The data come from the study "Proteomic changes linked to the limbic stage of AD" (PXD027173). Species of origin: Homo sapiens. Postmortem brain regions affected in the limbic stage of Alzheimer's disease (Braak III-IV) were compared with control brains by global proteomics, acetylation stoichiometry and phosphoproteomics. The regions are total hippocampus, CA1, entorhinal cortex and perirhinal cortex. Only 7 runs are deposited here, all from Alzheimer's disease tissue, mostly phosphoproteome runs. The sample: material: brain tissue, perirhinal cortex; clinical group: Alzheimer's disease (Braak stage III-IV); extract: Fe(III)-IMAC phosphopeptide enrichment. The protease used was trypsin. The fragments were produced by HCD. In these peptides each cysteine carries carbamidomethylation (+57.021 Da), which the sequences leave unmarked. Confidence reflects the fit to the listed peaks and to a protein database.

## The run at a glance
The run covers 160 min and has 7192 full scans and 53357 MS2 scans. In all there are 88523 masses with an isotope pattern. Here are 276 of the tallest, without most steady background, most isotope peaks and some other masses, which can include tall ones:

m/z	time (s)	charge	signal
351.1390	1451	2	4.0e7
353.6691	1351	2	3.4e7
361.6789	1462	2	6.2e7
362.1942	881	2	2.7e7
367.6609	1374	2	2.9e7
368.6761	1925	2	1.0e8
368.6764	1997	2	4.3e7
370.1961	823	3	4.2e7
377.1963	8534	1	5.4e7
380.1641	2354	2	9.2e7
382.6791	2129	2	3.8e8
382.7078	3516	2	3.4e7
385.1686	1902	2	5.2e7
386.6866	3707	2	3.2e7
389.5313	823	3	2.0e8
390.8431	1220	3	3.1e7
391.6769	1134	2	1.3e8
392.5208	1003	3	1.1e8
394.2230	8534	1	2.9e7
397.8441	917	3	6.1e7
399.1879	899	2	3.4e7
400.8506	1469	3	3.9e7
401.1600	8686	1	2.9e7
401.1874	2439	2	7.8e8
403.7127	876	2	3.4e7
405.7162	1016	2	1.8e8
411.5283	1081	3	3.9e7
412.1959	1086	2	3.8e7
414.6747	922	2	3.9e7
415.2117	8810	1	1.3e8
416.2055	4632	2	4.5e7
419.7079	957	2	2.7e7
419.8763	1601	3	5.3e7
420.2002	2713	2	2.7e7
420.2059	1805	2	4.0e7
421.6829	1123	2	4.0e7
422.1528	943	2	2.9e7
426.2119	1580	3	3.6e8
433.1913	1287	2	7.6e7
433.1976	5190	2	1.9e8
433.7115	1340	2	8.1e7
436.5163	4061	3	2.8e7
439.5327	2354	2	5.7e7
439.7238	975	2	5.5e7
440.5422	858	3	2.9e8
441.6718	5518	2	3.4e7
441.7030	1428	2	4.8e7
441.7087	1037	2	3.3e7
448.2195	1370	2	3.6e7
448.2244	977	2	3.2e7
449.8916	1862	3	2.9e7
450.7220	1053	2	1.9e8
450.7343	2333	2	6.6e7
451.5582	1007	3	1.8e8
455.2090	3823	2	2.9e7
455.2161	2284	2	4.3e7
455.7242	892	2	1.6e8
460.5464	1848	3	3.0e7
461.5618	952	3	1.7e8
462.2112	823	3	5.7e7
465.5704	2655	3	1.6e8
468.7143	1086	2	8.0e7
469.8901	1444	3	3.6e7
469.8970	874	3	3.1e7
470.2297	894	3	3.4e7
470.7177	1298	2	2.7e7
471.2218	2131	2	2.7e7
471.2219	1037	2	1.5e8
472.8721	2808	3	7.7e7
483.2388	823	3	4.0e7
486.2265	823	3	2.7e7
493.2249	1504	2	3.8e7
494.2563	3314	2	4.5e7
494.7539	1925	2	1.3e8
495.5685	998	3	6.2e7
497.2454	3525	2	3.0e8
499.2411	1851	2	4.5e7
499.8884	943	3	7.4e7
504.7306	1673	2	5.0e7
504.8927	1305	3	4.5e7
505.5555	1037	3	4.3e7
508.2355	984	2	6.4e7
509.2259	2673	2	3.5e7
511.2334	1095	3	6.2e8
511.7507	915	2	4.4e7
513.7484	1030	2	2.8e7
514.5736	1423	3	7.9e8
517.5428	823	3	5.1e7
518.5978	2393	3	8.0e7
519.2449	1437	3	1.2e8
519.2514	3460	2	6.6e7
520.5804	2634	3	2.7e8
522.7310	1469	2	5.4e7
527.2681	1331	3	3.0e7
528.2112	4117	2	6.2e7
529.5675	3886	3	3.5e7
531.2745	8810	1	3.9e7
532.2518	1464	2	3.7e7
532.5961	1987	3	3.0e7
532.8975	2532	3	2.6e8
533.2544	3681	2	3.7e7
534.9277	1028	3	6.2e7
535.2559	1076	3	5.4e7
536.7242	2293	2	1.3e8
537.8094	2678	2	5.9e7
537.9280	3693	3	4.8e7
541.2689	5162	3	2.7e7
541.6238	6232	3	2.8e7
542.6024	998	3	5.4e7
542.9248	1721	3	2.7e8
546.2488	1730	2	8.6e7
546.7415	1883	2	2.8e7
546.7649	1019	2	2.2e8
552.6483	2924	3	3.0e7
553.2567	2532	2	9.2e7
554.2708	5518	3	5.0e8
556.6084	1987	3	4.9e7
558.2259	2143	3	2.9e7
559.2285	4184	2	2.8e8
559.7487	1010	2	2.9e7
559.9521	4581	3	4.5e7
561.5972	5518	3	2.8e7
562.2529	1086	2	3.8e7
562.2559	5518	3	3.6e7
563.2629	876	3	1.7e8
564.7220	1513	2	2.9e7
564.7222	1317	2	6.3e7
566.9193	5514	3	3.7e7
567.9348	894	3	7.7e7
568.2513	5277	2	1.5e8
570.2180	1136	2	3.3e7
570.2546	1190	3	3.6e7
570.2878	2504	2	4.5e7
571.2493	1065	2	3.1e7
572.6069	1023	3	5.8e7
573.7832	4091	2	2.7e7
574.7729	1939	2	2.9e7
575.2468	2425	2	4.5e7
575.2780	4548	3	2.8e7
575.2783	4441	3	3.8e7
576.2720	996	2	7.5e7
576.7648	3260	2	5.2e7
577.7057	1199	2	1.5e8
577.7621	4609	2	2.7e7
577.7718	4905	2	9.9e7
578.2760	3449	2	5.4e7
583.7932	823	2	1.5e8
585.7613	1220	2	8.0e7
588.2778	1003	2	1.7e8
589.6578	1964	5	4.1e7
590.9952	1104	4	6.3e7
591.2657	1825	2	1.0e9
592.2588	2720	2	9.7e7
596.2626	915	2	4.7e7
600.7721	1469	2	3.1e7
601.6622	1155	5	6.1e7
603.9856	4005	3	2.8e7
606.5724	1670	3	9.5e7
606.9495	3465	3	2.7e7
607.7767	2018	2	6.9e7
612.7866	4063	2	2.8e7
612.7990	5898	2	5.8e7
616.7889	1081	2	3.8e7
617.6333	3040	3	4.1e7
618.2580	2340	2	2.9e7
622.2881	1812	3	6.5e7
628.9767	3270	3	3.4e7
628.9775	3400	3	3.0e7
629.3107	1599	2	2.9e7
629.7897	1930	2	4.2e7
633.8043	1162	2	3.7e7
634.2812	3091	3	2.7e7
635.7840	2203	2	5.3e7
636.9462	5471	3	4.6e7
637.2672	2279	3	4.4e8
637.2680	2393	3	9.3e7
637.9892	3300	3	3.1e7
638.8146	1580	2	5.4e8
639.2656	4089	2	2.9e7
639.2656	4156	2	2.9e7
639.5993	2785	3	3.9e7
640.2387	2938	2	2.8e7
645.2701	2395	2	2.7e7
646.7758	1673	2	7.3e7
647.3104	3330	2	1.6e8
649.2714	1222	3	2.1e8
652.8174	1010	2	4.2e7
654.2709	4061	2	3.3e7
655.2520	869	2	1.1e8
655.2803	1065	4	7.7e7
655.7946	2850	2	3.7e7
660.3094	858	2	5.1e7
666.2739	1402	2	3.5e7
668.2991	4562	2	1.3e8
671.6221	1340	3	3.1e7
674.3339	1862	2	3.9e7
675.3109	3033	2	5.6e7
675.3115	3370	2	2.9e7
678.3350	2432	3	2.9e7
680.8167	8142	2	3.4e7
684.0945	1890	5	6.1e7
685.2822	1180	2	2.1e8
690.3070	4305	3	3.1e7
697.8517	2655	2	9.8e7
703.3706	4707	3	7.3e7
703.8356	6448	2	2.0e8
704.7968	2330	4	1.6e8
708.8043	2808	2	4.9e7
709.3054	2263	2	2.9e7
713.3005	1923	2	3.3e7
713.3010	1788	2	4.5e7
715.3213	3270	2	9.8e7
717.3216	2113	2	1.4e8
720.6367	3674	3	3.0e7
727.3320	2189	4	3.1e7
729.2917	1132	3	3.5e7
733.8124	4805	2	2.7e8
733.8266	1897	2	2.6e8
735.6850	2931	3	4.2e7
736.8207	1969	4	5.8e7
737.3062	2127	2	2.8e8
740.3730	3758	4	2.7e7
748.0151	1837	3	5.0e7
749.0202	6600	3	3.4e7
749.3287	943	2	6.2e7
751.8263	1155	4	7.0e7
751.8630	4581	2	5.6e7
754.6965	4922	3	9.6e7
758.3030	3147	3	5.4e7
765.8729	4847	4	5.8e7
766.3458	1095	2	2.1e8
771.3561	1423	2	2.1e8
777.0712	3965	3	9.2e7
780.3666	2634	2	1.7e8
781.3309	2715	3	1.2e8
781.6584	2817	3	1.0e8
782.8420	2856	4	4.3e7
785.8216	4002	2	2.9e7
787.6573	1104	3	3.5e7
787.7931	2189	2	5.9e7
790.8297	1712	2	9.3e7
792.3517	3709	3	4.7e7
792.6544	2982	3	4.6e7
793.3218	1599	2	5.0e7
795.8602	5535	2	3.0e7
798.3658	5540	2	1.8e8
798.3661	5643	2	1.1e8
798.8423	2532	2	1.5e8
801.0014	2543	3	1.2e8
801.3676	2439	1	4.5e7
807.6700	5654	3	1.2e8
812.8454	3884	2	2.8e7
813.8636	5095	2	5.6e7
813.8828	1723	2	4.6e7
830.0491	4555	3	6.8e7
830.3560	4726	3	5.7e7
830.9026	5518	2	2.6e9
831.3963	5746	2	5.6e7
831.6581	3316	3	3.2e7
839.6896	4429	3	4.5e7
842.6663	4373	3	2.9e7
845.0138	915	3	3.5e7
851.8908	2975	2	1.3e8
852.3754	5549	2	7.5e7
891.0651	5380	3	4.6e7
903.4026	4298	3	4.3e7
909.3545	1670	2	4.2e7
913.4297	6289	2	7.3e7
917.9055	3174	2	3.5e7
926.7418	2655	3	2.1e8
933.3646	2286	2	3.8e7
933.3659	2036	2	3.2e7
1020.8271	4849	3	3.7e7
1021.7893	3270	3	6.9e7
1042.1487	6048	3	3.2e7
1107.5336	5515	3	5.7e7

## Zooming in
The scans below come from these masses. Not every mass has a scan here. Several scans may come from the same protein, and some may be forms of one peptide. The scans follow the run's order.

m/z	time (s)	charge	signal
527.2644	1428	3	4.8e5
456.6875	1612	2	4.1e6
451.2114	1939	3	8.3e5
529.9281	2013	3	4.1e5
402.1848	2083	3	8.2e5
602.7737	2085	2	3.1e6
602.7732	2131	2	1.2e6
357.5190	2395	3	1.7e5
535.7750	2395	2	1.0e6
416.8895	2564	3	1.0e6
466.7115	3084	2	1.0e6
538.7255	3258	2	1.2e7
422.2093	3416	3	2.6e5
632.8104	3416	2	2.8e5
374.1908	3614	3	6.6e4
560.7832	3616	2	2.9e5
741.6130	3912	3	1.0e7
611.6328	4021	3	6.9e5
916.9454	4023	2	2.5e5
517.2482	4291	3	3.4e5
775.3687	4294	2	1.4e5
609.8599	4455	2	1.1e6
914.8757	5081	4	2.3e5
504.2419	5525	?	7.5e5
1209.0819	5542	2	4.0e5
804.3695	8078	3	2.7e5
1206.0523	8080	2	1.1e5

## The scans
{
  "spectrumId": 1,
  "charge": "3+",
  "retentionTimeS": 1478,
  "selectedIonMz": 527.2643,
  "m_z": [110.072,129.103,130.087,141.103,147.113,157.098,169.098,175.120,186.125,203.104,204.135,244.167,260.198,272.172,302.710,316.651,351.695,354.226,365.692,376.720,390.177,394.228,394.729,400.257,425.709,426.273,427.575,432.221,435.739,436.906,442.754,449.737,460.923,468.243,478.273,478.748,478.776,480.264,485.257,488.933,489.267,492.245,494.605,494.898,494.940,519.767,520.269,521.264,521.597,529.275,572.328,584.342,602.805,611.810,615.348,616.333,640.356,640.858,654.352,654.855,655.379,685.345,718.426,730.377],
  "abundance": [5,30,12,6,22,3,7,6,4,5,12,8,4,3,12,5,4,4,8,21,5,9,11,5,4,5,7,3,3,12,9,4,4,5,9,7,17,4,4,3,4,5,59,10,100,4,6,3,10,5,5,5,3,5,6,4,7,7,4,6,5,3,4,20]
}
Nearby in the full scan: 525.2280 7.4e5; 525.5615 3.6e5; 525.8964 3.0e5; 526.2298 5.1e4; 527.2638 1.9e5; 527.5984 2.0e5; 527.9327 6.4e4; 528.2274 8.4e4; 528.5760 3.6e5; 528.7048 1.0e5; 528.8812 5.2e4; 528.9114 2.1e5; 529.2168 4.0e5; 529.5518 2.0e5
Proposed sequence: TTHRPHPAAS[Phospho]PSLK 95%; alternatively TTHRPHPAASPS[Phospho]LK 5%
Protein: Ankyrin-2 (ANK2, Q01484)
Fragment matches for the leading candidate: y1 at 147.11, y2 at 260.20, y8(2+) at 425.71, b2 at 203.10, b6 at 730.38, b6(2+) at 365.69, b8(2+) at 449.74, b9(2+) at 485.26, y1-H2O at 129.10, y1-NH3 at 130.09, y4-H2O at 426.27, y6-H3PO4 at 584.34, y7-H3PO4 at 655.38, y8-H3PO4(2+) at 376.72, y12-H3PO4(2+) at 640.36, b10-H3PO4(2+) at 519.77, b12-H3PO4(2+) at 611.81, p-H3PO4(3+) at 494.61, p-H2O(3+) at 521.26, imm(H) at 110.07, p-H3PO4(3+) iso1 at 494.94, y12-H3PO4(2+) iso1 at 640.86

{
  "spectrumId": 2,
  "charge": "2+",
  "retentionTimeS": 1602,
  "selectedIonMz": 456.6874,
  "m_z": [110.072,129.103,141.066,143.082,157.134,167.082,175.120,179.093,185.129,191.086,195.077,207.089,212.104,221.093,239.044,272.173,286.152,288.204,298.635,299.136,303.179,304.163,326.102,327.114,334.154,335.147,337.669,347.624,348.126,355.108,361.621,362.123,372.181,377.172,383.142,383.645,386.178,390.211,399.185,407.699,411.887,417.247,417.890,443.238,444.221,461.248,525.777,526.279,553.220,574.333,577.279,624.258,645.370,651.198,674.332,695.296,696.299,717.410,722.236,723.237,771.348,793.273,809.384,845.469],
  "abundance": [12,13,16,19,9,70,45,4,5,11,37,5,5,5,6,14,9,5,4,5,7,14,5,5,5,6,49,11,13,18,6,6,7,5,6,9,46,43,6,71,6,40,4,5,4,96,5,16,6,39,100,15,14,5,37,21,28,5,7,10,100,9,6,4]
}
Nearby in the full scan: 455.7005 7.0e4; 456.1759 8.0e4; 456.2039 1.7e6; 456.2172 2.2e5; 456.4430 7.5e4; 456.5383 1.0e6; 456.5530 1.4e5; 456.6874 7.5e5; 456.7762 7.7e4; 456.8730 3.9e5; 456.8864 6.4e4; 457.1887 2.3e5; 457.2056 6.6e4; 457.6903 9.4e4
Proposed sequence: AS[Phospho]PCLER 99%
Protein: a variant or close relative of Ankyrin-2 (ANK2, Q01484)
Fragment matches: y1 at 175.12, y2 at 304.16, y3 at 417.25, y4 at 577.28, y5 at 674.33, y5(2+) at 337.67, b2 at 239.04, y2-H2O at 286.15, y6-H3PO4(2+) at 372.18, b2-H3PO4 at 141.07, p-H3PO4(2+) at 407.70

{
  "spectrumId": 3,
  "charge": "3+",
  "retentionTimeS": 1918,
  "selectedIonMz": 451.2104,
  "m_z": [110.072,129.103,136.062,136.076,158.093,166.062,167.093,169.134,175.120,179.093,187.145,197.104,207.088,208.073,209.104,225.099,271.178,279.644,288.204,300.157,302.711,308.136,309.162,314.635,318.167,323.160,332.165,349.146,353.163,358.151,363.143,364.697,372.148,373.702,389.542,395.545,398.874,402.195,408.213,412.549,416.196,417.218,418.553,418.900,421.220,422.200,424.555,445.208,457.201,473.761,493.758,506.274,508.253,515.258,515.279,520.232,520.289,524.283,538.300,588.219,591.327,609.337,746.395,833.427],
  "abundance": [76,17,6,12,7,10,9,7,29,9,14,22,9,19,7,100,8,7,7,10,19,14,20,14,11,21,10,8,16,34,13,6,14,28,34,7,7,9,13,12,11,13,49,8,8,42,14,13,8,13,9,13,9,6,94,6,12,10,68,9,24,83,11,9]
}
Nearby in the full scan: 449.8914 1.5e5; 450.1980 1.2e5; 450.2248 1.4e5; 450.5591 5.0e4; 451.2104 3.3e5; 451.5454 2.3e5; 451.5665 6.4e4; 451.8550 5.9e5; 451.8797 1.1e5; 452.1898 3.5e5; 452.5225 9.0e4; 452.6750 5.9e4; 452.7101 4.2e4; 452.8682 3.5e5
Proposed sequence: SHT[Phospho]LSHASYLR 95%
Protein: Ankyrin-2 (ANK2, Q01484)
Fragment matches: y1 at 175.12, y2 at 288.20, y4 at 538.30, y5 at 609.34, y6 at 746.40, y6(2+) at 373.70, y7 at 833.43, y7(2+) at 417.22, y8(2+) at 473.76, y10(3+) at 422.20, b2 at 225.10, b6(2+) at 372.15, y1-NH3 at 158.09, y2-NH3 at 271.18, y4-H2O at 520.29, y5-H2O at 591.33, y6-H2O(2+) at 364.70, y7-H2O(2+) at 408.21, y9-H3PO4(2+) at 515.28, b2-H2O at 207.09, b3-H3PO4 at 308.14, b4-H3PO4 at 421.22, b5-H3PO4 at 508.25, b5-H2O at 588.22, b6-H3PO4(2+) at 323.16, b6-H2O(2+) at 363.14, b8-H3PO4(2+) at 402.20, a2 at 197.10, p-H3PO4(3+) at 418.55, p-H2O(3+) at 445.21, internal HA at 209.10, imm(H) at 110.07, imm(Y) at 136.08

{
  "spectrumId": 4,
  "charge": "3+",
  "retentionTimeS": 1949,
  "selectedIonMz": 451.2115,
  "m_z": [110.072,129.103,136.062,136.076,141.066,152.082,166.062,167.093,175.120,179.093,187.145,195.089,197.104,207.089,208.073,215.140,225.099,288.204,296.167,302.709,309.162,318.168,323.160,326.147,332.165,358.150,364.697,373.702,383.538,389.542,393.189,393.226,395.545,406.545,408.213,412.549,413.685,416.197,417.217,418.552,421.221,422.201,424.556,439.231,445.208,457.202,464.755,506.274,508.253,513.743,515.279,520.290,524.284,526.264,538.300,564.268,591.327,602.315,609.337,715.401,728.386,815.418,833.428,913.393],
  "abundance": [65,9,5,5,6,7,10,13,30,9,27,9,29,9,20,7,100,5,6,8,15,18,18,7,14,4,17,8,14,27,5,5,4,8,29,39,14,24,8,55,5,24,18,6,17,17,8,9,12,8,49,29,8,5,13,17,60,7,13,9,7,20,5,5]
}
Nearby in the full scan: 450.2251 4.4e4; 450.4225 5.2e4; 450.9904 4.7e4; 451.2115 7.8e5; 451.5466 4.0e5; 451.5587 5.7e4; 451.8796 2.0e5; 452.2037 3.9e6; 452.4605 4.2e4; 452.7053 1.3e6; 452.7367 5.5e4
Same precursor as scan 3. A modification may sit on another residue here, which would move the fragments between the two sites. Recurring here: scan 3's b2, y1, y2 and y10(3+).
Proposed sequence: SHTLSHAS[Phospho]YLR 98%
Protein: Ankyrin-2 (ANK2, Q01484)
Fragment matches: y1 at 175.12, y2 at 288.20, y6(2+) at 413.69, y7 at 913.39, y7(2+) at 457.20, y8(2+) at 513.74, y9(2+) at 564.27, y10(3+) at 422.20, b2 at 225.10, b3 at 326.15, b4 at 439.23, b5 at 526.26, b6(2+) at 332.17, y4-H3PO4 at 520.29, y5-H3PO4 at 591.33, y5-H3PO4(2+) at 296.17, y6-H3PO4 at 728.39, y6-H3PO4(2+) at 364.70, y7-H3PO4 at 815.42, y7-H3PO4(2+) at 408.21, y8-H3PO4(2+) at 464.76, y9-H3PO4(2+) at 515.28, b2-H2O at 207.09, b4-H2O at 421.22, b5-H2O at 508.25, b6-H2O(2+) at 323.16, a2 at 197.10, p-H3PO4(3+) at 418.55, p-H2O(3+) at 445.21, internal TL-CO at 187.15, internal TL at 215.14, imm(H) at 110.07, imm(Y) at 136.08

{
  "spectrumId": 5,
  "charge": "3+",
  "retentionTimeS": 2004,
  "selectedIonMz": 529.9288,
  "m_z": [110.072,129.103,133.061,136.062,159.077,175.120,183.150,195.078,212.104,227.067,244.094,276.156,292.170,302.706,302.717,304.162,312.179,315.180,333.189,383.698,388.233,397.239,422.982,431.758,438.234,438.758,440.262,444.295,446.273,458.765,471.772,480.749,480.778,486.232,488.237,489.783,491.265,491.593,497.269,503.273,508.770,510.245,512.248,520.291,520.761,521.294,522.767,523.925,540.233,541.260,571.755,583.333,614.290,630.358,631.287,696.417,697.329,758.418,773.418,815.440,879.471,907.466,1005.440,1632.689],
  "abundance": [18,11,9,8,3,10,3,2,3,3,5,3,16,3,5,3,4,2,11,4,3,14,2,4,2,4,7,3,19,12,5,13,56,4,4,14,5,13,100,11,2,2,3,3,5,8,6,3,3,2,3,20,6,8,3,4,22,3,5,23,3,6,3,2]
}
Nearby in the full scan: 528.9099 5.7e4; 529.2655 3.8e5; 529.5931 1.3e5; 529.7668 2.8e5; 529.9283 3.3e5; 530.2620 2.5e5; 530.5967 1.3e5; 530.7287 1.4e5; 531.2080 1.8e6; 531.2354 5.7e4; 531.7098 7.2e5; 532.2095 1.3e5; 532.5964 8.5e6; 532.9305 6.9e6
Proposed sequence: AREEQT[Phospho]PLHIASR 99%
Protein: Ankyrin-2 (ANK2, Q01484)
Fragment matches: y1 at 175.12, y3 at 333.19, y4 at 446.27, y5 at 583.33, y5(2+) at 292.17, y6 at 696.42, y7(2+) at 397.24, b4 at 486.23, b5 at 614.29, b8 at 1005.44, b9(2+) at 571.76, y3-H2O at 315.18, y7-H2O(2+) at 388.23, y8-H3PO4(2+) at 438.76, b6-H3PO4 at 697.33, b8-H3PO4 at 907.47, b9-H3PO4(2+) at 522.77, p-H3PO4(3+) at 497.27, p-H2O(3+) at 523.93, internal AS at 159.08, imm(H) at 110.07

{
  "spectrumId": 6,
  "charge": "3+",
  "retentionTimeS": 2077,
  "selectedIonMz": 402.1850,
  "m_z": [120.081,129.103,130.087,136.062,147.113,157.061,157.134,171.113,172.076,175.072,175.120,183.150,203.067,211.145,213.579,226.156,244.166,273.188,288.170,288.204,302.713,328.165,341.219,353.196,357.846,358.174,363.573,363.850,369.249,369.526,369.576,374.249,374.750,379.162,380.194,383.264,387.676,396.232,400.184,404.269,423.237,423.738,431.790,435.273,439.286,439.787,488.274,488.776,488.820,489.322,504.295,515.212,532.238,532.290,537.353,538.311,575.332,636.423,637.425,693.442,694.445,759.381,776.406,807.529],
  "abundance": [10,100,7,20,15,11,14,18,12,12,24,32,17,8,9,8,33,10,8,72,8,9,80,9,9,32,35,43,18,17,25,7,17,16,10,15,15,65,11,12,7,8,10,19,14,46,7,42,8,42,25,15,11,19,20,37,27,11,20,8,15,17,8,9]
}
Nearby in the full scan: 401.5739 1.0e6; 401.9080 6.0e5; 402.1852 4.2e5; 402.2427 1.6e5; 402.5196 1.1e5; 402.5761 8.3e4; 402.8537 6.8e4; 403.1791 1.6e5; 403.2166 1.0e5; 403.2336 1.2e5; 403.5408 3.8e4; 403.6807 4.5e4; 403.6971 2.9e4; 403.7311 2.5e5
Proposed sequence: KSDSNAS[Phospho]FLR 99%
Protein: Ankyrin-2 (ANK2, Q01484)
Fragment matches: y1 at 175.12, y2 at 288.20, y3 at 435.27, b5 at 532.24, y4-H3PO4 at 504.30, y5-H3PO4 at 575.33, y5-H3PO4(2+) at 288.17, y7-H3PO4 at 776.41, b4-H2O at 400.18, b5-NH3 at 515.21, p-H3PO4(3+) at 369.53, imm(F) at 120.08

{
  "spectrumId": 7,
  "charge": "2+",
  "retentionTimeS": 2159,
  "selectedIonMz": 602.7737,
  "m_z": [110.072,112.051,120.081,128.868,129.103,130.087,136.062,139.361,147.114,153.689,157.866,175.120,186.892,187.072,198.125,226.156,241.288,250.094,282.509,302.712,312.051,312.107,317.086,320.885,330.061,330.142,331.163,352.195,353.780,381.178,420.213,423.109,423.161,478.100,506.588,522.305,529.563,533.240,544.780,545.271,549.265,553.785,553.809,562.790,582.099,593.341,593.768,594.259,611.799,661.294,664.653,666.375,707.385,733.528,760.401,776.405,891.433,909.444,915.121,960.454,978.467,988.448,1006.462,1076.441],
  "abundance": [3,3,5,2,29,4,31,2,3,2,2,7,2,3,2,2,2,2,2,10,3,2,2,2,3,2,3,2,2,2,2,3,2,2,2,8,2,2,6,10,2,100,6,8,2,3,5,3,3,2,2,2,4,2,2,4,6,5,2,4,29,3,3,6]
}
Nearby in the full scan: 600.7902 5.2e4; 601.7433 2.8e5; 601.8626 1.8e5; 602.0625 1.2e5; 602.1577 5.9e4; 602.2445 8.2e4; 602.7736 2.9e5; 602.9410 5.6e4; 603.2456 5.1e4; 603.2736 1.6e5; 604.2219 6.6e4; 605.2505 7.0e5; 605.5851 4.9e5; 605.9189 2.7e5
Proposed sequence: KSDS[Phospho]NASFLR 90%; alternatively KS[Phospho]DSNASFLR 5%
Protein: Ankyrin-2 (ANK2, Q01484)
Fragment matches for the leading candidate: y1 at 175.12, y4 at 522.31, y5 at 593.34, y6 at 707.39, y9 at 1076.44, b3 at 331.16, y7-H3PO4 at 776.41, y8-H3PO4 at 891.43, y9-H3PO4 at 978.47, b2-H2O at 198.13, p-H3PO4(2+) at 553.79, p-H2O(2+) at 593.77, p-NH3(2+) at 594.26, imm(F) at 120.08

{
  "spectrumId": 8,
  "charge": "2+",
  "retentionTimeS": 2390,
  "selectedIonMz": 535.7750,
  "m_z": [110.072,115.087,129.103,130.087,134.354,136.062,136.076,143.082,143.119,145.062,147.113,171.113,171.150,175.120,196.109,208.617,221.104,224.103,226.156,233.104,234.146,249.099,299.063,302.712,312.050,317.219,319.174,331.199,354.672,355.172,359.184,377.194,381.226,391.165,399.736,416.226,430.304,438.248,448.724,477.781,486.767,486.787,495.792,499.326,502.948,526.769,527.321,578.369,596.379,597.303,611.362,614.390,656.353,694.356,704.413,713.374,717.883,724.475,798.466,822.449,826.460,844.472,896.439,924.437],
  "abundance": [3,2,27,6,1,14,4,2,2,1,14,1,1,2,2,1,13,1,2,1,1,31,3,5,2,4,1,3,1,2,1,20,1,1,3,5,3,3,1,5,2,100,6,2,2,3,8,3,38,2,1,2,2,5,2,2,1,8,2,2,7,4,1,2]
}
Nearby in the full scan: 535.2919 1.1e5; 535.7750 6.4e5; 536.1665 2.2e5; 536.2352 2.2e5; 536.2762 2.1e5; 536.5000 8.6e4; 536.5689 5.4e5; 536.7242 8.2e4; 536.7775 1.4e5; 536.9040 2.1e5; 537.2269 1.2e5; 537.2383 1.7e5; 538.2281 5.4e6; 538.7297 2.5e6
Proposed sequence: [Gln->pyro-Glu]-QHKPS[Phospho]LGIK 99%
Protein: Ankyrin-2 (ANK2, Q01484)
Fragment matches: y1 at 147.11, y3 at 317.22, y4 at 430.30, y5 at 597.30, y6 at 694.36, y7 at 822.45, b2 at 249.10, b3 at 377.19, b8 at 924.44, y1-H2O at 129.10, y1-NH3 at 130.09, y5-H3PO4 at 499.33, y6-H3PO4 at 596.38, y7-H3PO4 at 724.48, b3-H2O at 359.18, b6-H3PO4 at 656.35, b7-H3PO4 at 713.37, b8-H3PO4 at 826.46, a2 at 221.10, a8 at 896.44, p-H3PO4(2+) at 486.79, p-H2O(2+) at 526.77, internal LG-CO at 143.12, internal LG at 171.11, internal KP at 226.16, imm(H) at 110.07

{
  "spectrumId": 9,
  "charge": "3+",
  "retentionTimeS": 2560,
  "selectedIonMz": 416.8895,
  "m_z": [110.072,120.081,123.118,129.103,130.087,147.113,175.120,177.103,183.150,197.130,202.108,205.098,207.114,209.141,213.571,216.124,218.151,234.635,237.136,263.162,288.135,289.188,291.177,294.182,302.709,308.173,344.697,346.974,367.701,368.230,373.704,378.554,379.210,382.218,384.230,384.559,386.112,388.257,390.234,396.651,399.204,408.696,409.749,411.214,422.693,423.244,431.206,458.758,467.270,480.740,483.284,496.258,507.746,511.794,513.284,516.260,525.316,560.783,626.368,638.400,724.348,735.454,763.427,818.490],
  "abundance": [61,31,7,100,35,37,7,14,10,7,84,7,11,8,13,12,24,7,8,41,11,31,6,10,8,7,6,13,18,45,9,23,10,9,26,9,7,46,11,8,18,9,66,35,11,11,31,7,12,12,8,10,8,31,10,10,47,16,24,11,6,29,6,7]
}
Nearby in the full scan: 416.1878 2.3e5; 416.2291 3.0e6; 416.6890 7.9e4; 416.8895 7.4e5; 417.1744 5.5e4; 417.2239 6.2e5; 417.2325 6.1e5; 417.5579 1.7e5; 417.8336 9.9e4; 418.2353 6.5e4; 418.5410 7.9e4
Proposed sequence: KGFT[Phospho]PLHVAAK 99%
Protein: Ankyrin-2 (ANK2, Q01484) (or a close relative)
Fragment matches: y1 at 147.11, y2 at 218.15, y3 at 289.19, y4 at 388.26, y5 at 525.32, y5(2+) at 263.16, y6 at 638.40, y7 at 735.45, y7(2+) at 368.23, y10(2+) at 560.78, b6 at 724.35, b7(2+) at 431.21, b8(2+) at 480.74, b9(2+) at 516.26, y1-H2O at 129.10, y1-NH3 at 130.09, y8-H3PO4 at 818.49, y8-H3PO4(2+) at 409.75, y9-H3PO4(2+) at 483.28, y10-H3PO4(2+) at 511.79, b5-H3PO4 at 513.28, b6-H3PO4 at 626.37, b7-H3PO4 at 763.43, b7-H3PO4(2+) at 382.22, b7-NH3(2+) at 422.69, b9-H3PO4(2+) at 467.27, b9-NH3(2+) at 507.75, p-H3PO4(3+) at 384.23, p-NH3(3+) at 411.21, internal GF-CO at 177.10, internal GF at 205.10, internal HV-CO at 209.14, internal HV at 237.14, internal HVA at 308.17, internal HVAA at 379.21, internal GFT[Phospho] at 386.11, imm(H) at 110.07, imm(F) at 120.08

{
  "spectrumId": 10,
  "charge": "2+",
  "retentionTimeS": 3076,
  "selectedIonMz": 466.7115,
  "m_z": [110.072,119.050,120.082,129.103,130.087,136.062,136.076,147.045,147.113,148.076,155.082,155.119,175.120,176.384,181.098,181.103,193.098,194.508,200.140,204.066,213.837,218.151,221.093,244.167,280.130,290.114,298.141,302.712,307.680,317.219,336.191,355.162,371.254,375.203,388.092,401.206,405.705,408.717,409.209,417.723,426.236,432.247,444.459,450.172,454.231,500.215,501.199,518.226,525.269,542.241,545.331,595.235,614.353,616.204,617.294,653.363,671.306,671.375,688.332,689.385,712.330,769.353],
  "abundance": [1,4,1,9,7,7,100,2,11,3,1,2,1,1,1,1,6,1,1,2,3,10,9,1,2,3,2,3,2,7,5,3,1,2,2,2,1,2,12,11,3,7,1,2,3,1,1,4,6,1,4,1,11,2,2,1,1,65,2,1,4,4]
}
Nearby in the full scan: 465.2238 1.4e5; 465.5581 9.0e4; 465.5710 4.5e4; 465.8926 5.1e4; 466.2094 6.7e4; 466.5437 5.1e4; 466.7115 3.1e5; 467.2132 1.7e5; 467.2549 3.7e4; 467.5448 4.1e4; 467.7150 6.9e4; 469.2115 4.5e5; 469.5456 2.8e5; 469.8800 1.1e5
Proposed sequence: YGS[Phospho]LDVAK 99%
Protein: Ankyrin-2 (ANK2, Q01484)
Fragment matches: y1 at 147.11, y2 at 218.15, y3 at 317.22, y4 at 432.25, y5 at 545.33, y6 at 712.33, y7 at 769.35, b2 at 221.09, b3 at 388.09, b5 at 616.20, y1-H2O at 129.10, y1-NH3 at 130.09, y2-H2O at 200.14, y6-H3PO4 at 614.35, y6-H3PO4(2+) at 307.68, y7-H3PO4 at 671.38, y7-H3PO4(2+) at 336.19, b3-H3PO4 at 290.11, b5-H3PO4 at 518.23, b6-H3PO4 at 617.29, b7-H3PO4 at 688.33, a2 at 193.10, p-H3PO4(2+) at 417.72, imm(Y) at 136.08

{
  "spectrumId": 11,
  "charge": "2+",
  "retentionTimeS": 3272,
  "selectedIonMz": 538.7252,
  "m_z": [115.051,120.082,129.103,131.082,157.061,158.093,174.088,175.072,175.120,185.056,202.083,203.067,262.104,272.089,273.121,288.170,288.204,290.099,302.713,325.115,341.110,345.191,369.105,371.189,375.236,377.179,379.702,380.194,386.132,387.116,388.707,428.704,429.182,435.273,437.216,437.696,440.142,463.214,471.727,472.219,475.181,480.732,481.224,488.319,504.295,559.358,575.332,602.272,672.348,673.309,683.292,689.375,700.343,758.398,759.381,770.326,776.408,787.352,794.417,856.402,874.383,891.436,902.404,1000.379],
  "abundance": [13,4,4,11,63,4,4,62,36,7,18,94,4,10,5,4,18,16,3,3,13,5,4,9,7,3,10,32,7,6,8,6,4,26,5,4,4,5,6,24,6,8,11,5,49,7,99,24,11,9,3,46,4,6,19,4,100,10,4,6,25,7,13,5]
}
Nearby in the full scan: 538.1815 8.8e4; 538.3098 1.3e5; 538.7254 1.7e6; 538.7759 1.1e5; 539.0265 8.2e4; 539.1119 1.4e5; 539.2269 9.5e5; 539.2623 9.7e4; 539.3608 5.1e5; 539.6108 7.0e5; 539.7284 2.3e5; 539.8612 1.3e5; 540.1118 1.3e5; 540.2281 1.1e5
Compared with scan 6, the neutral mass is about 128.10 Da lighter. Recurring here: that scan's y1, y2 and y3.
Proposed sequence: SDSNAS[Phospho]FLR 99%
Protein: Ankyrin-2 (ANK2, Q01484)
Fragment matches: y1 at 175.12, y2 at 288.20, y3 at 435.27, y4 at 602.27, y5 at 673.31, y6 at 787.35, y7 at 874.38, y7(2+) at 437.70, b2 at 203.07, b3 at 290.10, b5 at 475.18, y1-NH3 at 158.09, y4-H3PO4 at 504.30, y5-H3PO4 at 575.33, y5-H3PO4(2+) at 288.17, y6-H3PO4 at 689.38, y6-NH3 at 770.33, y6-H3PO4(2+) at 345.19, y7-H3PO4 at 776.41, y7-H3PO4(2+) at 388.71, y7-NH3(2+) at 429.18, y8-H3PO4 at 891.44, b2-H2O at 185.06, b3-H2O at 272.09, b4-H2O at 386.13, b4-NH3 at 387.12, a2 at 175.07, a3 at 262.10, internal SN-CO at 174.09, internal SN at 202.08, internal SNA at 273.12, imm(F) at 120.08

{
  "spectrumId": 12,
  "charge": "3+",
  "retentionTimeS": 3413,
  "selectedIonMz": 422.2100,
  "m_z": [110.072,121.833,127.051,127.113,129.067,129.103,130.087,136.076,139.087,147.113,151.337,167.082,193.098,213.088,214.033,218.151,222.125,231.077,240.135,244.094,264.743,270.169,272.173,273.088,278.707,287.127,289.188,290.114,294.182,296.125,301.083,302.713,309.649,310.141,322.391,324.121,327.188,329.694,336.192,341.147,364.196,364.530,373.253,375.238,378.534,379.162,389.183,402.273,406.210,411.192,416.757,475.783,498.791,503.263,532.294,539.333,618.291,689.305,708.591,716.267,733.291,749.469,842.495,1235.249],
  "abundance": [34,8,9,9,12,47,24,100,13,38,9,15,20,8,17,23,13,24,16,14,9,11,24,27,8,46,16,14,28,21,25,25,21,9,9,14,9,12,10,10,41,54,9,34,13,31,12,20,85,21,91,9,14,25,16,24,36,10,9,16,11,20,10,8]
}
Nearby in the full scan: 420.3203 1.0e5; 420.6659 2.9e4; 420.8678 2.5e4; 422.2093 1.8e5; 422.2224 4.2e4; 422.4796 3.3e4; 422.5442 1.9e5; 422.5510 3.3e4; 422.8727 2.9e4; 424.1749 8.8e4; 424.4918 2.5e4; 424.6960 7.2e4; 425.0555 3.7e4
Proposed sequence: NGYT[Phospho]PLHIAAK 99%
Protein: Ankyrin-2 (ANK2, Q01484) (or a close relative)
Fragment matches: y1 at 147.11, y2 at 218.15, y3 at 289.19, y4 at 402.27, y5 at 539.33, y5(2+) at 270.17, y7 at 749.47, y7(2+) at 375.24, y1-H2O at 129.10, y1-NH3 at 130.09, y8-H3PO4(2+) at 416.76, imm(H) at 110.07, imm(Y) at 136.08

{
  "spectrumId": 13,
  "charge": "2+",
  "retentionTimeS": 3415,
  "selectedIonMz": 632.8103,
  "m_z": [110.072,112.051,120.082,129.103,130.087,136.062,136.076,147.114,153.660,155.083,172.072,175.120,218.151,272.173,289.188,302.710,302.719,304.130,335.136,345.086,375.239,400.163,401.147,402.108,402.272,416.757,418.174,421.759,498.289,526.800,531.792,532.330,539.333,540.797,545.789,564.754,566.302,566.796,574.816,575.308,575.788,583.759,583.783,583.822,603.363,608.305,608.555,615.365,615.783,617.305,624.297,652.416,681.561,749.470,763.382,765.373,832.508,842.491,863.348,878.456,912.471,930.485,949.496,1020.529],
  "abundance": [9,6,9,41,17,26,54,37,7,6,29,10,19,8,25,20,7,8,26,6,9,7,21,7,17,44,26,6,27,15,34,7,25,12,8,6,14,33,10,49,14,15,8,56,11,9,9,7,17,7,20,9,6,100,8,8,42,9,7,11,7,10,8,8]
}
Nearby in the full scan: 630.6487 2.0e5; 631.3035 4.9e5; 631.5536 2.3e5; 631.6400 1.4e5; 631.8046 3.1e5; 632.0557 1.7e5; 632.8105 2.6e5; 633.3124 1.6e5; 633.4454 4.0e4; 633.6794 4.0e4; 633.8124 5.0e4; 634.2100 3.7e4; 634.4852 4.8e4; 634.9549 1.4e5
The same neutral mass as scan 12, at another charge and at about the same time. Recurring here: scan 12's y1, y2, y3, y4, y5, y7 and y7(2+).
Proposed sequence: NGYT[Phospho]PLHIAAK 99%
Protein: Ankyrin-2 (ANK2, Q01484) (or a close relative)
Fragment matches: y1 at 147.11, y2 at 218.15, y3 at 289.19, y4 at 402.27, y5 at 539.33, y6 at 652.42, y7 at 749.47, y7(2+) at 375.24, y8 at 930.49, y10(2+) at 575.79, b2 at 172.07, b3 at 335.14, b7 at 863.35, y1-H2O at 129.10, y1-NH3 at 130.09, y8-H3PO4 at 832.51, y8-H2O at 912.47, y8-H3PO4(2+) at 416.76, y9-H3PO4(2+) at 498.29, y10-H3PO4(2+) at 526.80, b4-H3PO4 at 418.17, b7-H3PO4 at 765.37, b8-H3PO4 at 878.46, b9-H3PO4 at 949.50, b10-H3PO4 at 1020.53, p-H3PO4(2+) at 583.82, p-NH3(2+) at 624.30, internal YT[Phospho] at 345.09, internal GYT[Phospho] at 402.11, internal PLHIA at 532.33, internal PLHIAA at 603.36, imm(H) at 110.07, imm(Y) at 136.08

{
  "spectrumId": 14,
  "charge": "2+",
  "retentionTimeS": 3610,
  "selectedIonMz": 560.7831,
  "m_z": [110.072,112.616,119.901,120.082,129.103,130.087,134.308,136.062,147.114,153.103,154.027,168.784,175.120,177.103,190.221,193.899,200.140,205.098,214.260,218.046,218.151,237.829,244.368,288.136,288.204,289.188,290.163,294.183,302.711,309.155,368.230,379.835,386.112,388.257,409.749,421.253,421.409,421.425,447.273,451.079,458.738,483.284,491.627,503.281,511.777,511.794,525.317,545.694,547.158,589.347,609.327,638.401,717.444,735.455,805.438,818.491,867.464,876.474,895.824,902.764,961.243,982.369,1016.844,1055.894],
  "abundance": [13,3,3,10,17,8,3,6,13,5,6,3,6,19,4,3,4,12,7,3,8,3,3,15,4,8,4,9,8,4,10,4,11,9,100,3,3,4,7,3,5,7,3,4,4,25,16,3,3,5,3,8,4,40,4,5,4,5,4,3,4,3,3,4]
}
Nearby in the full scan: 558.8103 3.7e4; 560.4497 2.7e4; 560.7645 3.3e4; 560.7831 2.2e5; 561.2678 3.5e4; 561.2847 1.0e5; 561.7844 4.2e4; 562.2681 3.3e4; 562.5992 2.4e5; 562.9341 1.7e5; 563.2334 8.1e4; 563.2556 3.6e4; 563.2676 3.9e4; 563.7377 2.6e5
Against scan 9, this peptide measures about 128.10 Da lighter. Shared peaks include that scan's y1, y2, y3, y4, y5, y6, y7 and y7(2+).
Proposed sequence: GFT[Phospho]PLHVAAK 99%
Protein: Ankyrin-2 (ANK2, Q01484) (or a close relative)
Fragment matches: y1 at 147.11, y2 at 218.15, y3 at 289.19, y4 at 388.26, y5 at 525.32, y6 at 638.40, y7 at 735.46, y7(2+) at 368.23, y8(2+) at 458.74, b2 at 205.10, b3 at 386.11, y1-H2O at 129.10, y1-NH3 at 130.09, y2-H2O at 200.14, y8-H3PO4 at 818.49, y8-H3PO4(2+) at 409.75, y9-H3PO4(2+) at 483.28, b3-H3PO4 at 288.14, b8-H3PO4 at 805.44, b9-H3PO4 at 876.47, a2 at 177.10, p-H3PO4(2+) at 511.79, internal PLHV at 447.27, internal PLHVAA at 589.35, imm(H) at 110.07, imm(F) at 120.08

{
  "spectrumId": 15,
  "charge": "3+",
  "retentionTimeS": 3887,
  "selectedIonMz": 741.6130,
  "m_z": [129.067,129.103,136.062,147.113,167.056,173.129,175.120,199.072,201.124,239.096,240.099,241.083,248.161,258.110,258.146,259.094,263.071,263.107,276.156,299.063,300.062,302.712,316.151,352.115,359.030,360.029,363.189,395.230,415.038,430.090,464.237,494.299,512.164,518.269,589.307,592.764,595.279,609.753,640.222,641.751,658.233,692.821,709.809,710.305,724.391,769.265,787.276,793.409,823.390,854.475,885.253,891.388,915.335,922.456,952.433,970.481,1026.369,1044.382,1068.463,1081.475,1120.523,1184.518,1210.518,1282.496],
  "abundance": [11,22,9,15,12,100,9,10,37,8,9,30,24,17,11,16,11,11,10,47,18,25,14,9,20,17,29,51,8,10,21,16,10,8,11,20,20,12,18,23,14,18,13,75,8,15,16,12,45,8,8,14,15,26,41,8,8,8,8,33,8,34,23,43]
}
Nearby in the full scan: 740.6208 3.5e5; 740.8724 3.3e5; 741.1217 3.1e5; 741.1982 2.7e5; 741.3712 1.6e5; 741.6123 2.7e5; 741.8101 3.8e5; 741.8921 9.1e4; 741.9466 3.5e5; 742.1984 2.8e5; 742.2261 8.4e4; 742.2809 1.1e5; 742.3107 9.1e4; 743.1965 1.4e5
Proposed sequence: ES[Phospho]ESDQEQEEEIDMTSEK 50%; alternatively ESES[Phospho]DQEQEEEIDMTSEK 50%
Protein: Ankyrin-2 (ANK2, Q01484)
Fragment matches for the leading candidate: y1 at 147.11, y2 at 276.16, y3 at 363.19, y4 at 464.24, y5 at 595.28, y6 at 710.31, y7 at 823.39, y8 at 952.43, y9 at 1081.48, y10 at 1210.52, b7 at 885.25, y1-H2O at 129.10, y2-H2O at 258.15, b2-H3PO4 at 199.07, b6-H3PO4 at 658.23, b7-H3PO4 at 787.28, b8-H3PO4 at 915.34, b9-H3PO4 at 1044.38

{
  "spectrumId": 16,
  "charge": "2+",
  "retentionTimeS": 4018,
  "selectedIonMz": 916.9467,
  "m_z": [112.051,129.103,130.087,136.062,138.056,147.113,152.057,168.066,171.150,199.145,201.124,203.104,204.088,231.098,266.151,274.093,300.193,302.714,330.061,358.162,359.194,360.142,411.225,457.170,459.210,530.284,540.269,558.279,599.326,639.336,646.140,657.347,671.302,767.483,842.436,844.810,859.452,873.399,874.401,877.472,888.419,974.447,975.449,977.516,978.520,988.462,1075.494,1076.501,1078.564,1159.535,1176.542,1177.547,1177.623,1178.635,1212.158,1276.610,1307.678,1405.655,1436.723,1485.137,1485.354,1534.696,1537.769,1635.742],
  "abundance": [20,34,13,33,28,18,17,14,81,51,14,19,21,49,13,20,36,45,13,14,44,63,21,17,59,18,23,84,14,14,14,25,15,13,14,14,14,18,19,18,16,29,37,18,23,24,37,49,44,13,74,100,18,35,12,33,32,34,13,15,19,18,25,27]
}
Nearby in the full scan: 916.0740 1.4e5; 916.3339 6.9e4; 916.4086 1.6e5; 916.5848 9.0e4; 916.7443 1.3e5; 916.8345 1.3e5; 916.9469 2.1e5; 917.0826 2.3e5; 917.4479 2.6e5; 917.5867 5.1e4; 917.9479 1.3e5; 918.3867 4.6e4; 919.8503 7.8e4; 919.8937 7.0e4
Proposed sequence: VVTEEVTTTTTTIT[Phospho]EK 98%
Protein: Ankyrin-2 (ANK2, Q01484)
Fragment matches: y1 at 147.11, y3 at 457.17, y5 at 671.30, y7 at 873.40, y8 at 974.45, y9 at 1075.49, y10 at 1176.54, b2 at 199.15, b3 at 300.19, b5 at 558.28, b6 at 657.35, y1-H2O at 129.10, y1-NH3 at 130.09, y3-H3PO4 at 359.19, y9-H3PO4 at 977.52, y10-H3PO4 at 1078.56, y11-H3PO4 at 1177.62, b4-H2O at 411.23, b5-H2O at 540.27, b6-H2O at 639.34, a2 at 171.15, a5 at 530.28, internal EEV at 358.16, internal TEE at 360.14, internal VTEE at 459.21, y7 iso1 at 874.40, y9 iso1 at 1076.50, y10 iso1 at 1177.55

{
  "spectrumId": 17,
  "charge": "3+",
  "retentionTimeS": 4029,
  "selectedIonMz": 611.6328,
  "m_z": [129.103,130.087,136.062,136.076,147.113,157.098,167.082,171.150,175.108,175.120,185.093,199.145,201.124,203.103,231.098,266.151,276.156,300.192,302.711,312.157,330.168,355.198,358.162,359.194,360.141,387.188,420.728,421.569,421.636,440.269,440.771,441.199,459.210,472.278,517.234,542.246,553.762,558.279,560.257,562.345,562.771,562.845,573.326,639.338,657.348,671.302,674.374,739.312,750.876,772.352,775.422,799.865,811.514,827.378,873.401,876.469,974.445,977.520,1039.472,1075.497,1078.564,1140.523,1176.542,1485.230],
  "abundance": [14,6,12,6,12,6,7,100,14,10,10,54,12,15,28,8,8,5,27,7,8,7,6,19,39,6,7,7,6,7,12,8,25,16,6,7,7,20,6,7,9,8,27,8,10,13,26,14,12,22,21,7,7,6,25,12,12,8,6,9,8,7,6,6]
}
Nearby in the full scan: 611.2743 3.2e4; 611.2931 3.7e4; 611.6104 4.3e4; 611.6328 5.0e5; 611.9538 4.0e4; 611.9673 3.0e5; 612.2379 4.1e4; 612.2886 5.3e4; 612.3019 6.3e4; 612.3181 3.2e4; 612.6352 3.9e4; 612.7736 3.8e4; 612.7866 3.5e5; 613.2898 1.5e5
The same neutral mass as scan 16, in a different charge state and at about the same time. Shared peaks include that scan's b5, b6, y1, y5, y7, y8, y9 and y10.
Proposed sequence: VVTEEVTTTTTTIT[Phospho]EK 98%
Protein: Ankyrin-2 (ANK2, Q01484)
Fragment matches: y1 at 147.11, y2 at 276.16, y5 at 671.30, y6 at 772.35, y7 at 873.40, y8 at 974.45, y9 at 1075.50, y10 at 1176.54, b2 at 199.15, b3 at 300.19, b5 at 558.28, b6 at 657.35, y1-H2O at 129.10, y1-NH3 at 130.09, y3-H3PO4 at 359.19, y4-H3PO4 at 472.28, y5-H3PO4 at 573.33, y6-H3PO4 at 674.37, y7-H3PO4 at 775.42, y8-H3PO4 at 876.47, y9-H3PO4 at 977.52, y10-H3PO4 at 1078.56, b6-H2O at 639.34, a2 at 171.15, internal TT-CO at 175.11, internal TT-H2O at 185.09, internal VT at 201.12, internal TT at 203.10, internal TE at 231.10, internal VTE-H2O at 312.16, internal VTE at 330.17, internal EEV at 358.16, internal TEE at 360.14, internal VTEE at 459.21

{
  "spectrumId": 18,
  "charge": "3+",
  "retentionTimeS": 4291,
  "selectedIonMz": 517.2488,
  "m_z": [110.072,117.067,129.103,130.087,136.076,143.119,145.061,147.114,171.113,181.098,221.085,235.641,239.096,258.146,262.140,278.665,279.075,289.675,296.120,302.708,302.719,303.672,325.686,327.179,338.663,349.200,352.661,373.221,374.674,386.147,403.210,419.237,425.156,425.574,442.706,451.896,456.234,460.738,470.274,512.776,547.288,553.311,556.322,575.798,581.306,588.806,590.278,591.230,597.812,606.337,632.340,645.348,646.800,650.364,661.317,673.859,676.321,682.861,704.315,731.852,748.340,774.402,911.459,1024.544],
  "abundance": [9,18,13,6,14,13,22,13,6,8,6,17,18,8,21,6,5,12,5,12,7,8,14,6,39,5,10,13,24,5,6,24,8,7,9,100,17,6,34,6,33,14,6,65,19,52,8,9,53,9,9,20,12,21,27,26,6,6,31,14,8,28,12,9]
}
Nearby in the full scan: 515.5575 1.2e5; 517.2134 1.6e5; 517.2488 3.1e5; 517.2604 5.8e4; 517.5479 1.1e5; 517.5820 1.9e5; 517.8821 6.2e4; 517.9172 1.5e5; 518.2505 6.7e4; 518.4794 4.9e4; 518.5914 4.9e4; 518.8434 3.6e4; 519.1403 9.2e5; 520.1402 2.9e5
Proposed sequence: SGLTS[Phospho]LHLAAQEDK 95%; alternatively SGLT[Phospho]SLHLAAQEDK 5%
Protein: Ankyrin-2 (ANK2, Q01484)
Fragment matches for the leading candidate: y1 at 147.11, y2 at 262.14, y5 at 590.28, y6 at 661.32, y7 at 774.40, y8 at 911.46, y8(2+) at 456.23, y9 at 1024.54, y9(2+) at 512.78, y11(2+) at 646.80, y13(2+) at 731.85, b2 at 145.06, b3 at 258.15, y1-H2O at 129.10, y1-NH3 at 130.09, y10-H3PO4(2+) at 547.29, y11-H3PO4(2+) at 597.81, y13-H3PO4(2+) at 682.86, a2 at 117.07, imm(H) at 110.07

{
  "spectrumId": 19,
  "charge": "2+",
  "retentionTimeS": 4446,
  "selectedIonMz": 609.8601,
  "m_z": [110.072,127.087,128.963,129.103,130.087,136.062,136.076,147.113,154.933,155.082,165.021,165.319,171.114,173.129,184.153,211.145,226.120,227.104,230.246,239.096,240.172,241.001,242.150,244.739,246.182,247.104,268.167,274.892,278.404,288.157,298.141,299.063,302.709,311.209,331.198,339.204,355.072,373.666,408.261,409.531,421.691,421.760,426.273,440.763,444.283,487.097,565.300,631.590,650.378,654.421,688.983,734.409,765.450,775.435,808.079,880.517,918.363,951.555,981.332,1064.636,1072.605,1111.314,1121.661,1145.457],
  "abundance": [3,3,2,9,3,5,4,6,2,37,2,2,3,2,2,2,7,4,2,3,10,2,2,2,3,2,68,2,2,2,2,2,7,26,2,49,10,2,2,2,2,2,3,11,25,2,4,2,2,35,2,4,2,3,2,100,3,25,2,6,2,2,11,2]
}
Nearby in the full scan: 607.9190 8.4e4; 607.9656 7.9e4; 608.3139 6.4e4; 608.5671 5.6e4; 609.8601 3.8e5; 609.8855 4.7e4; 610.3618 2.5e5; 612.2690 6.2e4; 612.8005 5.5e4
Proposed sequence: PGLAPEPLPTVK 99%
Protein: Ankyrin-2 (ANK2, Q01484)
Fragment matches: y1 at 147.11, y2 at 246.18, y4 at 444.28, y6 at 654.42, y8 at 880.52, y8(2+) at 440.76, y9 at 951.56, y10 at 1064.64, y11 at 1121.66, b2 at 155.08, b3 at 268.17, b4 at 339.20, b6 at 565.30, b8 at 775.44, b11 at 1072.61, y1-H2O at 129.10, y1-NH3 at 130.09, y4-H2O at 426.27, y7-H2O at 765.45, a2 at 127.09, a3 at 240.17, a4 at 311.21, internal GL at 171.11, internal PL at 211.15, internal PE at 227.10, internal GLA at 242.15, internal APE at 298.14

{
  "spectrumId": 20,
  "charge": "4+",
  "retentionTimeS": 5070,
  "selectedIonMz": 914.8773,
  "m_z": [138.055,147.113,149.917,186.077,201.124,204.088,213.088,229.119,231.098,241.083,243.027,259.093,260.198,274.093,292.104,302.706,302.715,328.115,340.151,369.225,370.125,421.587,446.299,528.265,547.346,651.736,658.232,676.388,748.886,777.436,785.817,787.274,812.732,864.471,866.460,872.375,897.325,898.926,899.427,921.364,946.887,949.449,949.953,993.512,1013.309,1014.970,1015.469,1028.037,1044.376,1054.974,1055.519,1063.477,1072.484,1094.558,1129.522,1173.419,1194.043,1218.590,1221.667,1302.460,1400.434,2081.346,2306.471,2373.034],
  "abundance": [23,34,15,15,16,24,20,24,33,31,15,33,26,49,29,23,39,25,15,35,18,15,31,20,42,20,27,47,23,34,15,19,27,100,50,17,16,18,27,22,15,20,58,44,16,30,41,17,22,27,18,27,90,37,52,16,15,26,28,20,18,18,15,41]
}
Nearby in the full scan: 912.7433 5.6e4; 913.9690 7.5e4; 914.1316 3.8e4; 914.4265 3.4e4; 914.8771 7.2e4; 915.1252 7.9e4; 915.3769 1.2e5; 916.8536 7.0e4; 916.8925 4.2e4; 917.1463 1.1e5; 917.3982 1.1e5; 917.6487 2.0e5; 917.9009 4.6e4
Proposed sequence: ES[Phospho]ESDQEQEEEIDMTSEKNDETESTETSVLK 60%; alternatively ESES[Phospho]DQEQEEEIDMTSEKNDETESTETSVLK 40%
Protein: Ankyrin-2 (ANK2, Q01484)
Fragment matches for the leading candidate: y1 at 147.11, y2 at 260.20, y4 at 446.30, y5 at 547.35, y6 at 676.39, y7 at 777.44, y8 at 864.47, y9 at 993.51, y10 at 1094.56, y16(2+) at 898.93, y17(2+) at 949.45, y18(2+) at 1014.97, y19(2+) at 1072.48, b8 at 1013.31, b11 at 1400.43, y19-H2O(2+) at 1063.48, b3-H3PO4 at 328.12, b6-H3PO4 at 658.23, b7-H3PO4 at 787.27, b9-H3PO4 at 1044.38, b10-H3PO4 at 1173.42, b11-H3PO4 at 1302.46, internal ID-CO at 201.12, internal ET-H2O at 213.09, internal ID at 229.12, internal ET at 231.10, internal EE-H2O at 241.08, internal EE at 259.09, y16(2+) iso1 at 899.43, y18(2+) iso1 at 1015.47

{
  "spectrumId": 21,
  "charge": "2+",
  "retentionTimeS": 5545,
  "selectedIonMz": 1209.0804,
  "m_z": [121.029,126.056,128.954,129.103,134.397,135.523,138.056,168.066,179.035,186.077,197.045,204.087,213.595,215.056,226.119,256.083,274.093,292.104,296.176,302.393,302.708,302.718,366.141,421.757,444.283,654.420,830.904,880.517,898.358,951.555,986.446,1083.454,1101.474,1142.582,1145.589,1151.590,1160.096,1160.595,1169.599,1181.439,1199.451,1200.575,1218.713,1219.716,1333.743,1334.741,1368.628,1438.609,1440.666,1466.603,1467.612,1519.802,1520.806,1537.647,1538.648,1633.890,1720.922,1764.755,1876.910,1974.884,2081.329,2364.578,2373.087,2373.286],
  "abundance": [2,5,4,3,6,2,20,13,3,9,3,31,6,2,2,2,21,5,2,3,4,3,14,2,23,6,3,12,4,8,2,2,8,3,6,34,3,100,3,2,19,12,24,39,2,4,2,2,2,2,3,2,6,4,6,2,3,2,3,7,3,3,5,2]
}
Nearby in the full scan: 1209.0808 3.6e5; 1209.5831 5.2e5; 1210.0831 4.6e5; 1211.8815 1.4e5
Proposed sequence: KGSS[Phospho]EESLGEDPGLAPEPLPTVK 35%; alternatively KGS[Phospho]SEESLGEDPGLAPEPLPTVK 30%; alternatively KGSSEES[Phospho]LGEDPGLAPEPLPTVK 20%
Protein: Ankyrin-2 (ANK2, Q01484)
Fragment matches for the leading candidate: y4 at 444.28, y6 at 654.42, y8 at 880.52, y9 at 951.56, y12 at 1218.71, y13 at 1333.74, y15 at 1519.80, b8 at 898.36, b11 at 1199.45, b14 at 1466.60, b15 at 1537.65, y1-H2O at 129.10, b10-H3PO4 at 986.45, b11-H3PO4 at 1101.47, b11-H2O at 1181.44, b14-H3PO4 at 1368.63, a14 at 1438.61, p-H3PO4(2+) at 1160.10, p-NH3(2+) at 1200.58, y13 iso1 at 1334.74, b14 iso1 at 1467.61, b15 iso1 at 1538.65

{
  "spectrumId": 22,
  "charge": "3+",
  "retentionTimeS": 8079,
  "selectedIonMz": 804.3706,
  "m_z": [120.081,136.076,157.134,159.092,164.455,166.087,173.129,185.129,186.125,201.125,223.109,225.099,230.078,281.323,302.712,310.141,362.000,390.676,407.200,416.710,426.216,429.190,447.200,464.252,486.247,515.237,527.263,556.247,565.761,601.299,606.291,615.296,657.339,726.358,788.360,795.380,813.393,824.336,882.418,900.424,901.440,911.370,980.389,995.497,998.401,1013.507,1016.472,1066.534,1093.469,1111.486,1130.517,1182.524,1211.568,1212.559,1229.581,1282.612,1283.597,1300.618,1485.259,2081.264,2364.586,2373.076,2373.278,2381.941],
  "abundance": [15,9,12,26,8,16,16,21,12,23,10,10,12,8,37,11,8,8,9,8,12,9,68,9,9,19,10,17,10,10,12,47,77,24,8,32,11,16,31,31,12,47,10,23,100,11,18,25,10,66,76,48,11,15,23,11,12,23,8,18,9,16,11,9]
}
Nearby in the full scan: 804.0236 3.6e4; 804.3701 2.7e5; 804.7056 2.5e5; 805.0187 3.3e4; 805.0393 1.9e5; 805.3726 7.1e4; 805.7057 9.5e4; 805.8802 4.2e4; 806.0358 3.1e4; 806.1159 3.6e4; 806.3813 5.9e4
Proposed sequence: LSWGTENLDNVALSSS[Phospho]PIHSGF 99%
Protein: Ankyrin-2 (ANK2, Q01484)
Fragment matches: y1 at 166.09, y2 at 223.11, y3 at 310.14, y4 at 447.20, y6 at 657.34, y7 at 824.34, y8 at 911.37, y9 at 998.40, y10 at 1111.49, y10(2+) at 556.25, y11 at 1182.52, b2 at 201.13, b7 at 788.36, b8 at 901.44, b9 at 1016.47, b10 at 1130.52, b11 at 1229.58, b12 at 1300.62, y4-H2O at 429.19, y7-H3PO4 at 726.36, y8-H3PO4 at 813.39, y8-H3PO4(2+) at 407.20, y9-H3PO4 at 900.42, y9-H2O at 980.39, y10-H3PO4 at 1013.51, y10-H2O at 1093.47, b4-H2O at 426.22, b5-H2O at 527.26, b11-H2O at 1211.57, b11-NH3 at 1212.56, b12-H2O at 1282.61, b12-NH3 at 1283.60, a2 at 173.13, internal AL-CO at 157.13, internal AL at 185.13, internal HS at 225.10, internal DN at 230.08, imm(F) at 120.08, imm(W) at 159.09

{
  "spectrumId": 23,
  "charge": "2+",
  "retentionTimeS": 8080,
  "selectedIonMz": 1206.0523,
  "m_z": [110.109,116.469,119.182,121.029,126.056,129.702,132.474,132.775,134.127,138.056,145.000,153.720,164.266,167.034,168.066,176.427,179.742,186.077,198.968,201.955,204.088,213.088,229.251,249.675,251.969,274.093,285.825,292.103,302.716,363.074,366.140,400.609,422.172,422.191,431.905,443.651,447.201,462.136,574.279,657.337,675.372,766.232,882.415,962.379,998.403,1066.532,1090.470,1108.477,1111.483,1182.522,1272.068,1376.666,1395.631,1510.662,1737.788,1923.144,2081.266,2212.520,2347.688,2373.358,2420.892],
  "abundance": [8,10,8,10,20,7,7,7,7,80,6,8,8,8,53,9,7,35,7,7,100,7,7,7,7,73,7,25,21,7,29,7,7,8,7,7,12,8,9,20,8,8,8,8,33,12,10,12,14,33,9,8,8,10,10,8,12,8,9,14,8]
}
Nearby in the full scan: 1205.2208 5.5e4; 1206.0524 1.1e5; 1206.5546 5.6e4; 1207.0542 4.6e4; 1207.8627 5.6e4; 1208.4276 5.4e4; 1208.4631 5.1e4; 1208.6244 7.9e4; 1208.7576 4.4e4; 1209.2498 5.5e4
Same neutral mass as scan 22, at another charge and at about the same time. Recurring here: that scan's y4, y6, y9, y10 and y11.
Proposed sequence: LSWGTENLDNVALSSS[Phospho]PIHSGF 70%; alternatively LSWGTENLDNVALSS[Phospho]SPIHSGF 15%; alternatively LSWGTENLDNVALS[Phospho]SSPIHSGF 5%
Protein: Ankyrin-2 (ANK2, Q01484)
Fragment matches for the leading candidate: y4 at 447.20, y6 at 657.34, y9 at 998.40, y10 at 1111.48, y11 at 1182.52, y13 at 1395.63, y14 at 1510.66, y16 at 1737.79

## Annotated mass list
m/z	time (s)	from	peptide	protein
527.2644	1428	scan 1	TTHRPHPAAS[Phospho]PSLK (site uncertain)	ANK2
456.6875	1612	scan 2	AS[Phospho]PCLER	a variant or close relative of ANK2
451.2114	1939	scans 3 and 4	SHTLSHAS[Phospho]YLR	ANK2
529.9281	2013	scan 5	AREEQT[Phospho]PLHIASR	ANK2
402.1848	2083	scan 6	KSDSNAS[Phospho]FLR	ANK2
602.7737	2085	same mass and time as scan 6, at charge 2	KSDSNAS[Phospho]FLR	ANK2
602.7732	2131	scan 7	KSDS[Phospho]NASFLR (site uncertain)	ANK2
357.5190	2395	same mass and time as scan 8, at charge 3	[Gln->pyro-Glu]-QHKPS[Phospho]LGIK	ANK2
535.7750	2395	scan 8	[Gln->pyro-Glu]-QHKPS[Phospho]LGIK	ANK2
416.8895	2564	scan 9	KGFT[Phospho]PLHVAAK	ANK2 (or a close relative)
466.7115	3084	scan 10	YGS[Phospho]LDVAK	ANK2
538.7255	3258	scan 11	SDSNAS[Phospho]FLR	ANK2
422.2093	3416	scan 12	NGYT[Phospho]PLHIAAK	ANK2 (or a close relative)
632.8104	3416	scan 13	NGYT[Phospho]PLHIAAK	ANK2 (or a close relative)
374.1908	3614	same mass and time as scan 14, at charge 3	GFT[Phospho]PLHVAAK	ANK2 (or a close relative)
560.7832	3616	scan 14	GFT[Phospho]PLHVAAK	ANK2 (or a close relative)
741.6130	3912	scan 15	ES[Phospho]ESDQEQEEEIDMTSEK (site uncertain)	ANK2
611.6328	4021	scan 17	VVTEEVTTTTTTIT[Phospho]EK	ANK2
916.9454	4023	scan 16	VVTEEVTTTTTTIT[Phospho]EK	ANK2
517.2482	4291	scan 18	SGLTS[Phospho]LHLAAQEDK (site uncertain)	ANK2
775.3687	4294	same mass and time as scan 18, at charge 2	SGLTS[Phospho]LHLAAQEDK (site uncertain)	ANK2
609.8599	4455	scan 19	PGLAPEPLPTVK	ANK2
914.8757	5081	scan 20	ES[Phospho]ESDQEQEEEIDMTSEKNDETESTETSVLK (site uncertain)	ANK2
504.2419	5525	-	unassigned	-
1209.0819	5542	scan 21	KGSS[Phospho]EESLGEDPGLAPEPLPTVK (site uncertain)	ANK2
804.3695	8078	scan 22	LSWGTENLDNVALSSS[Phospho]PIHSGF	ANK2
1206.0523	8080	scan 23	LSWGTENLDNVALSSS[Phospho]PIHSGF (site uncertain)	ANK2

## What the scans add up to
- Scans 1, 2, 3, 4, 5, 6, 7, 8, 9, 10, 11, 12, 13, 14, 15, 16, 17, 18, 19, 20, 21, 22 and 23: 18 peptides of Ankyrin-2 (ANK2, Q01484) or of its close relatives.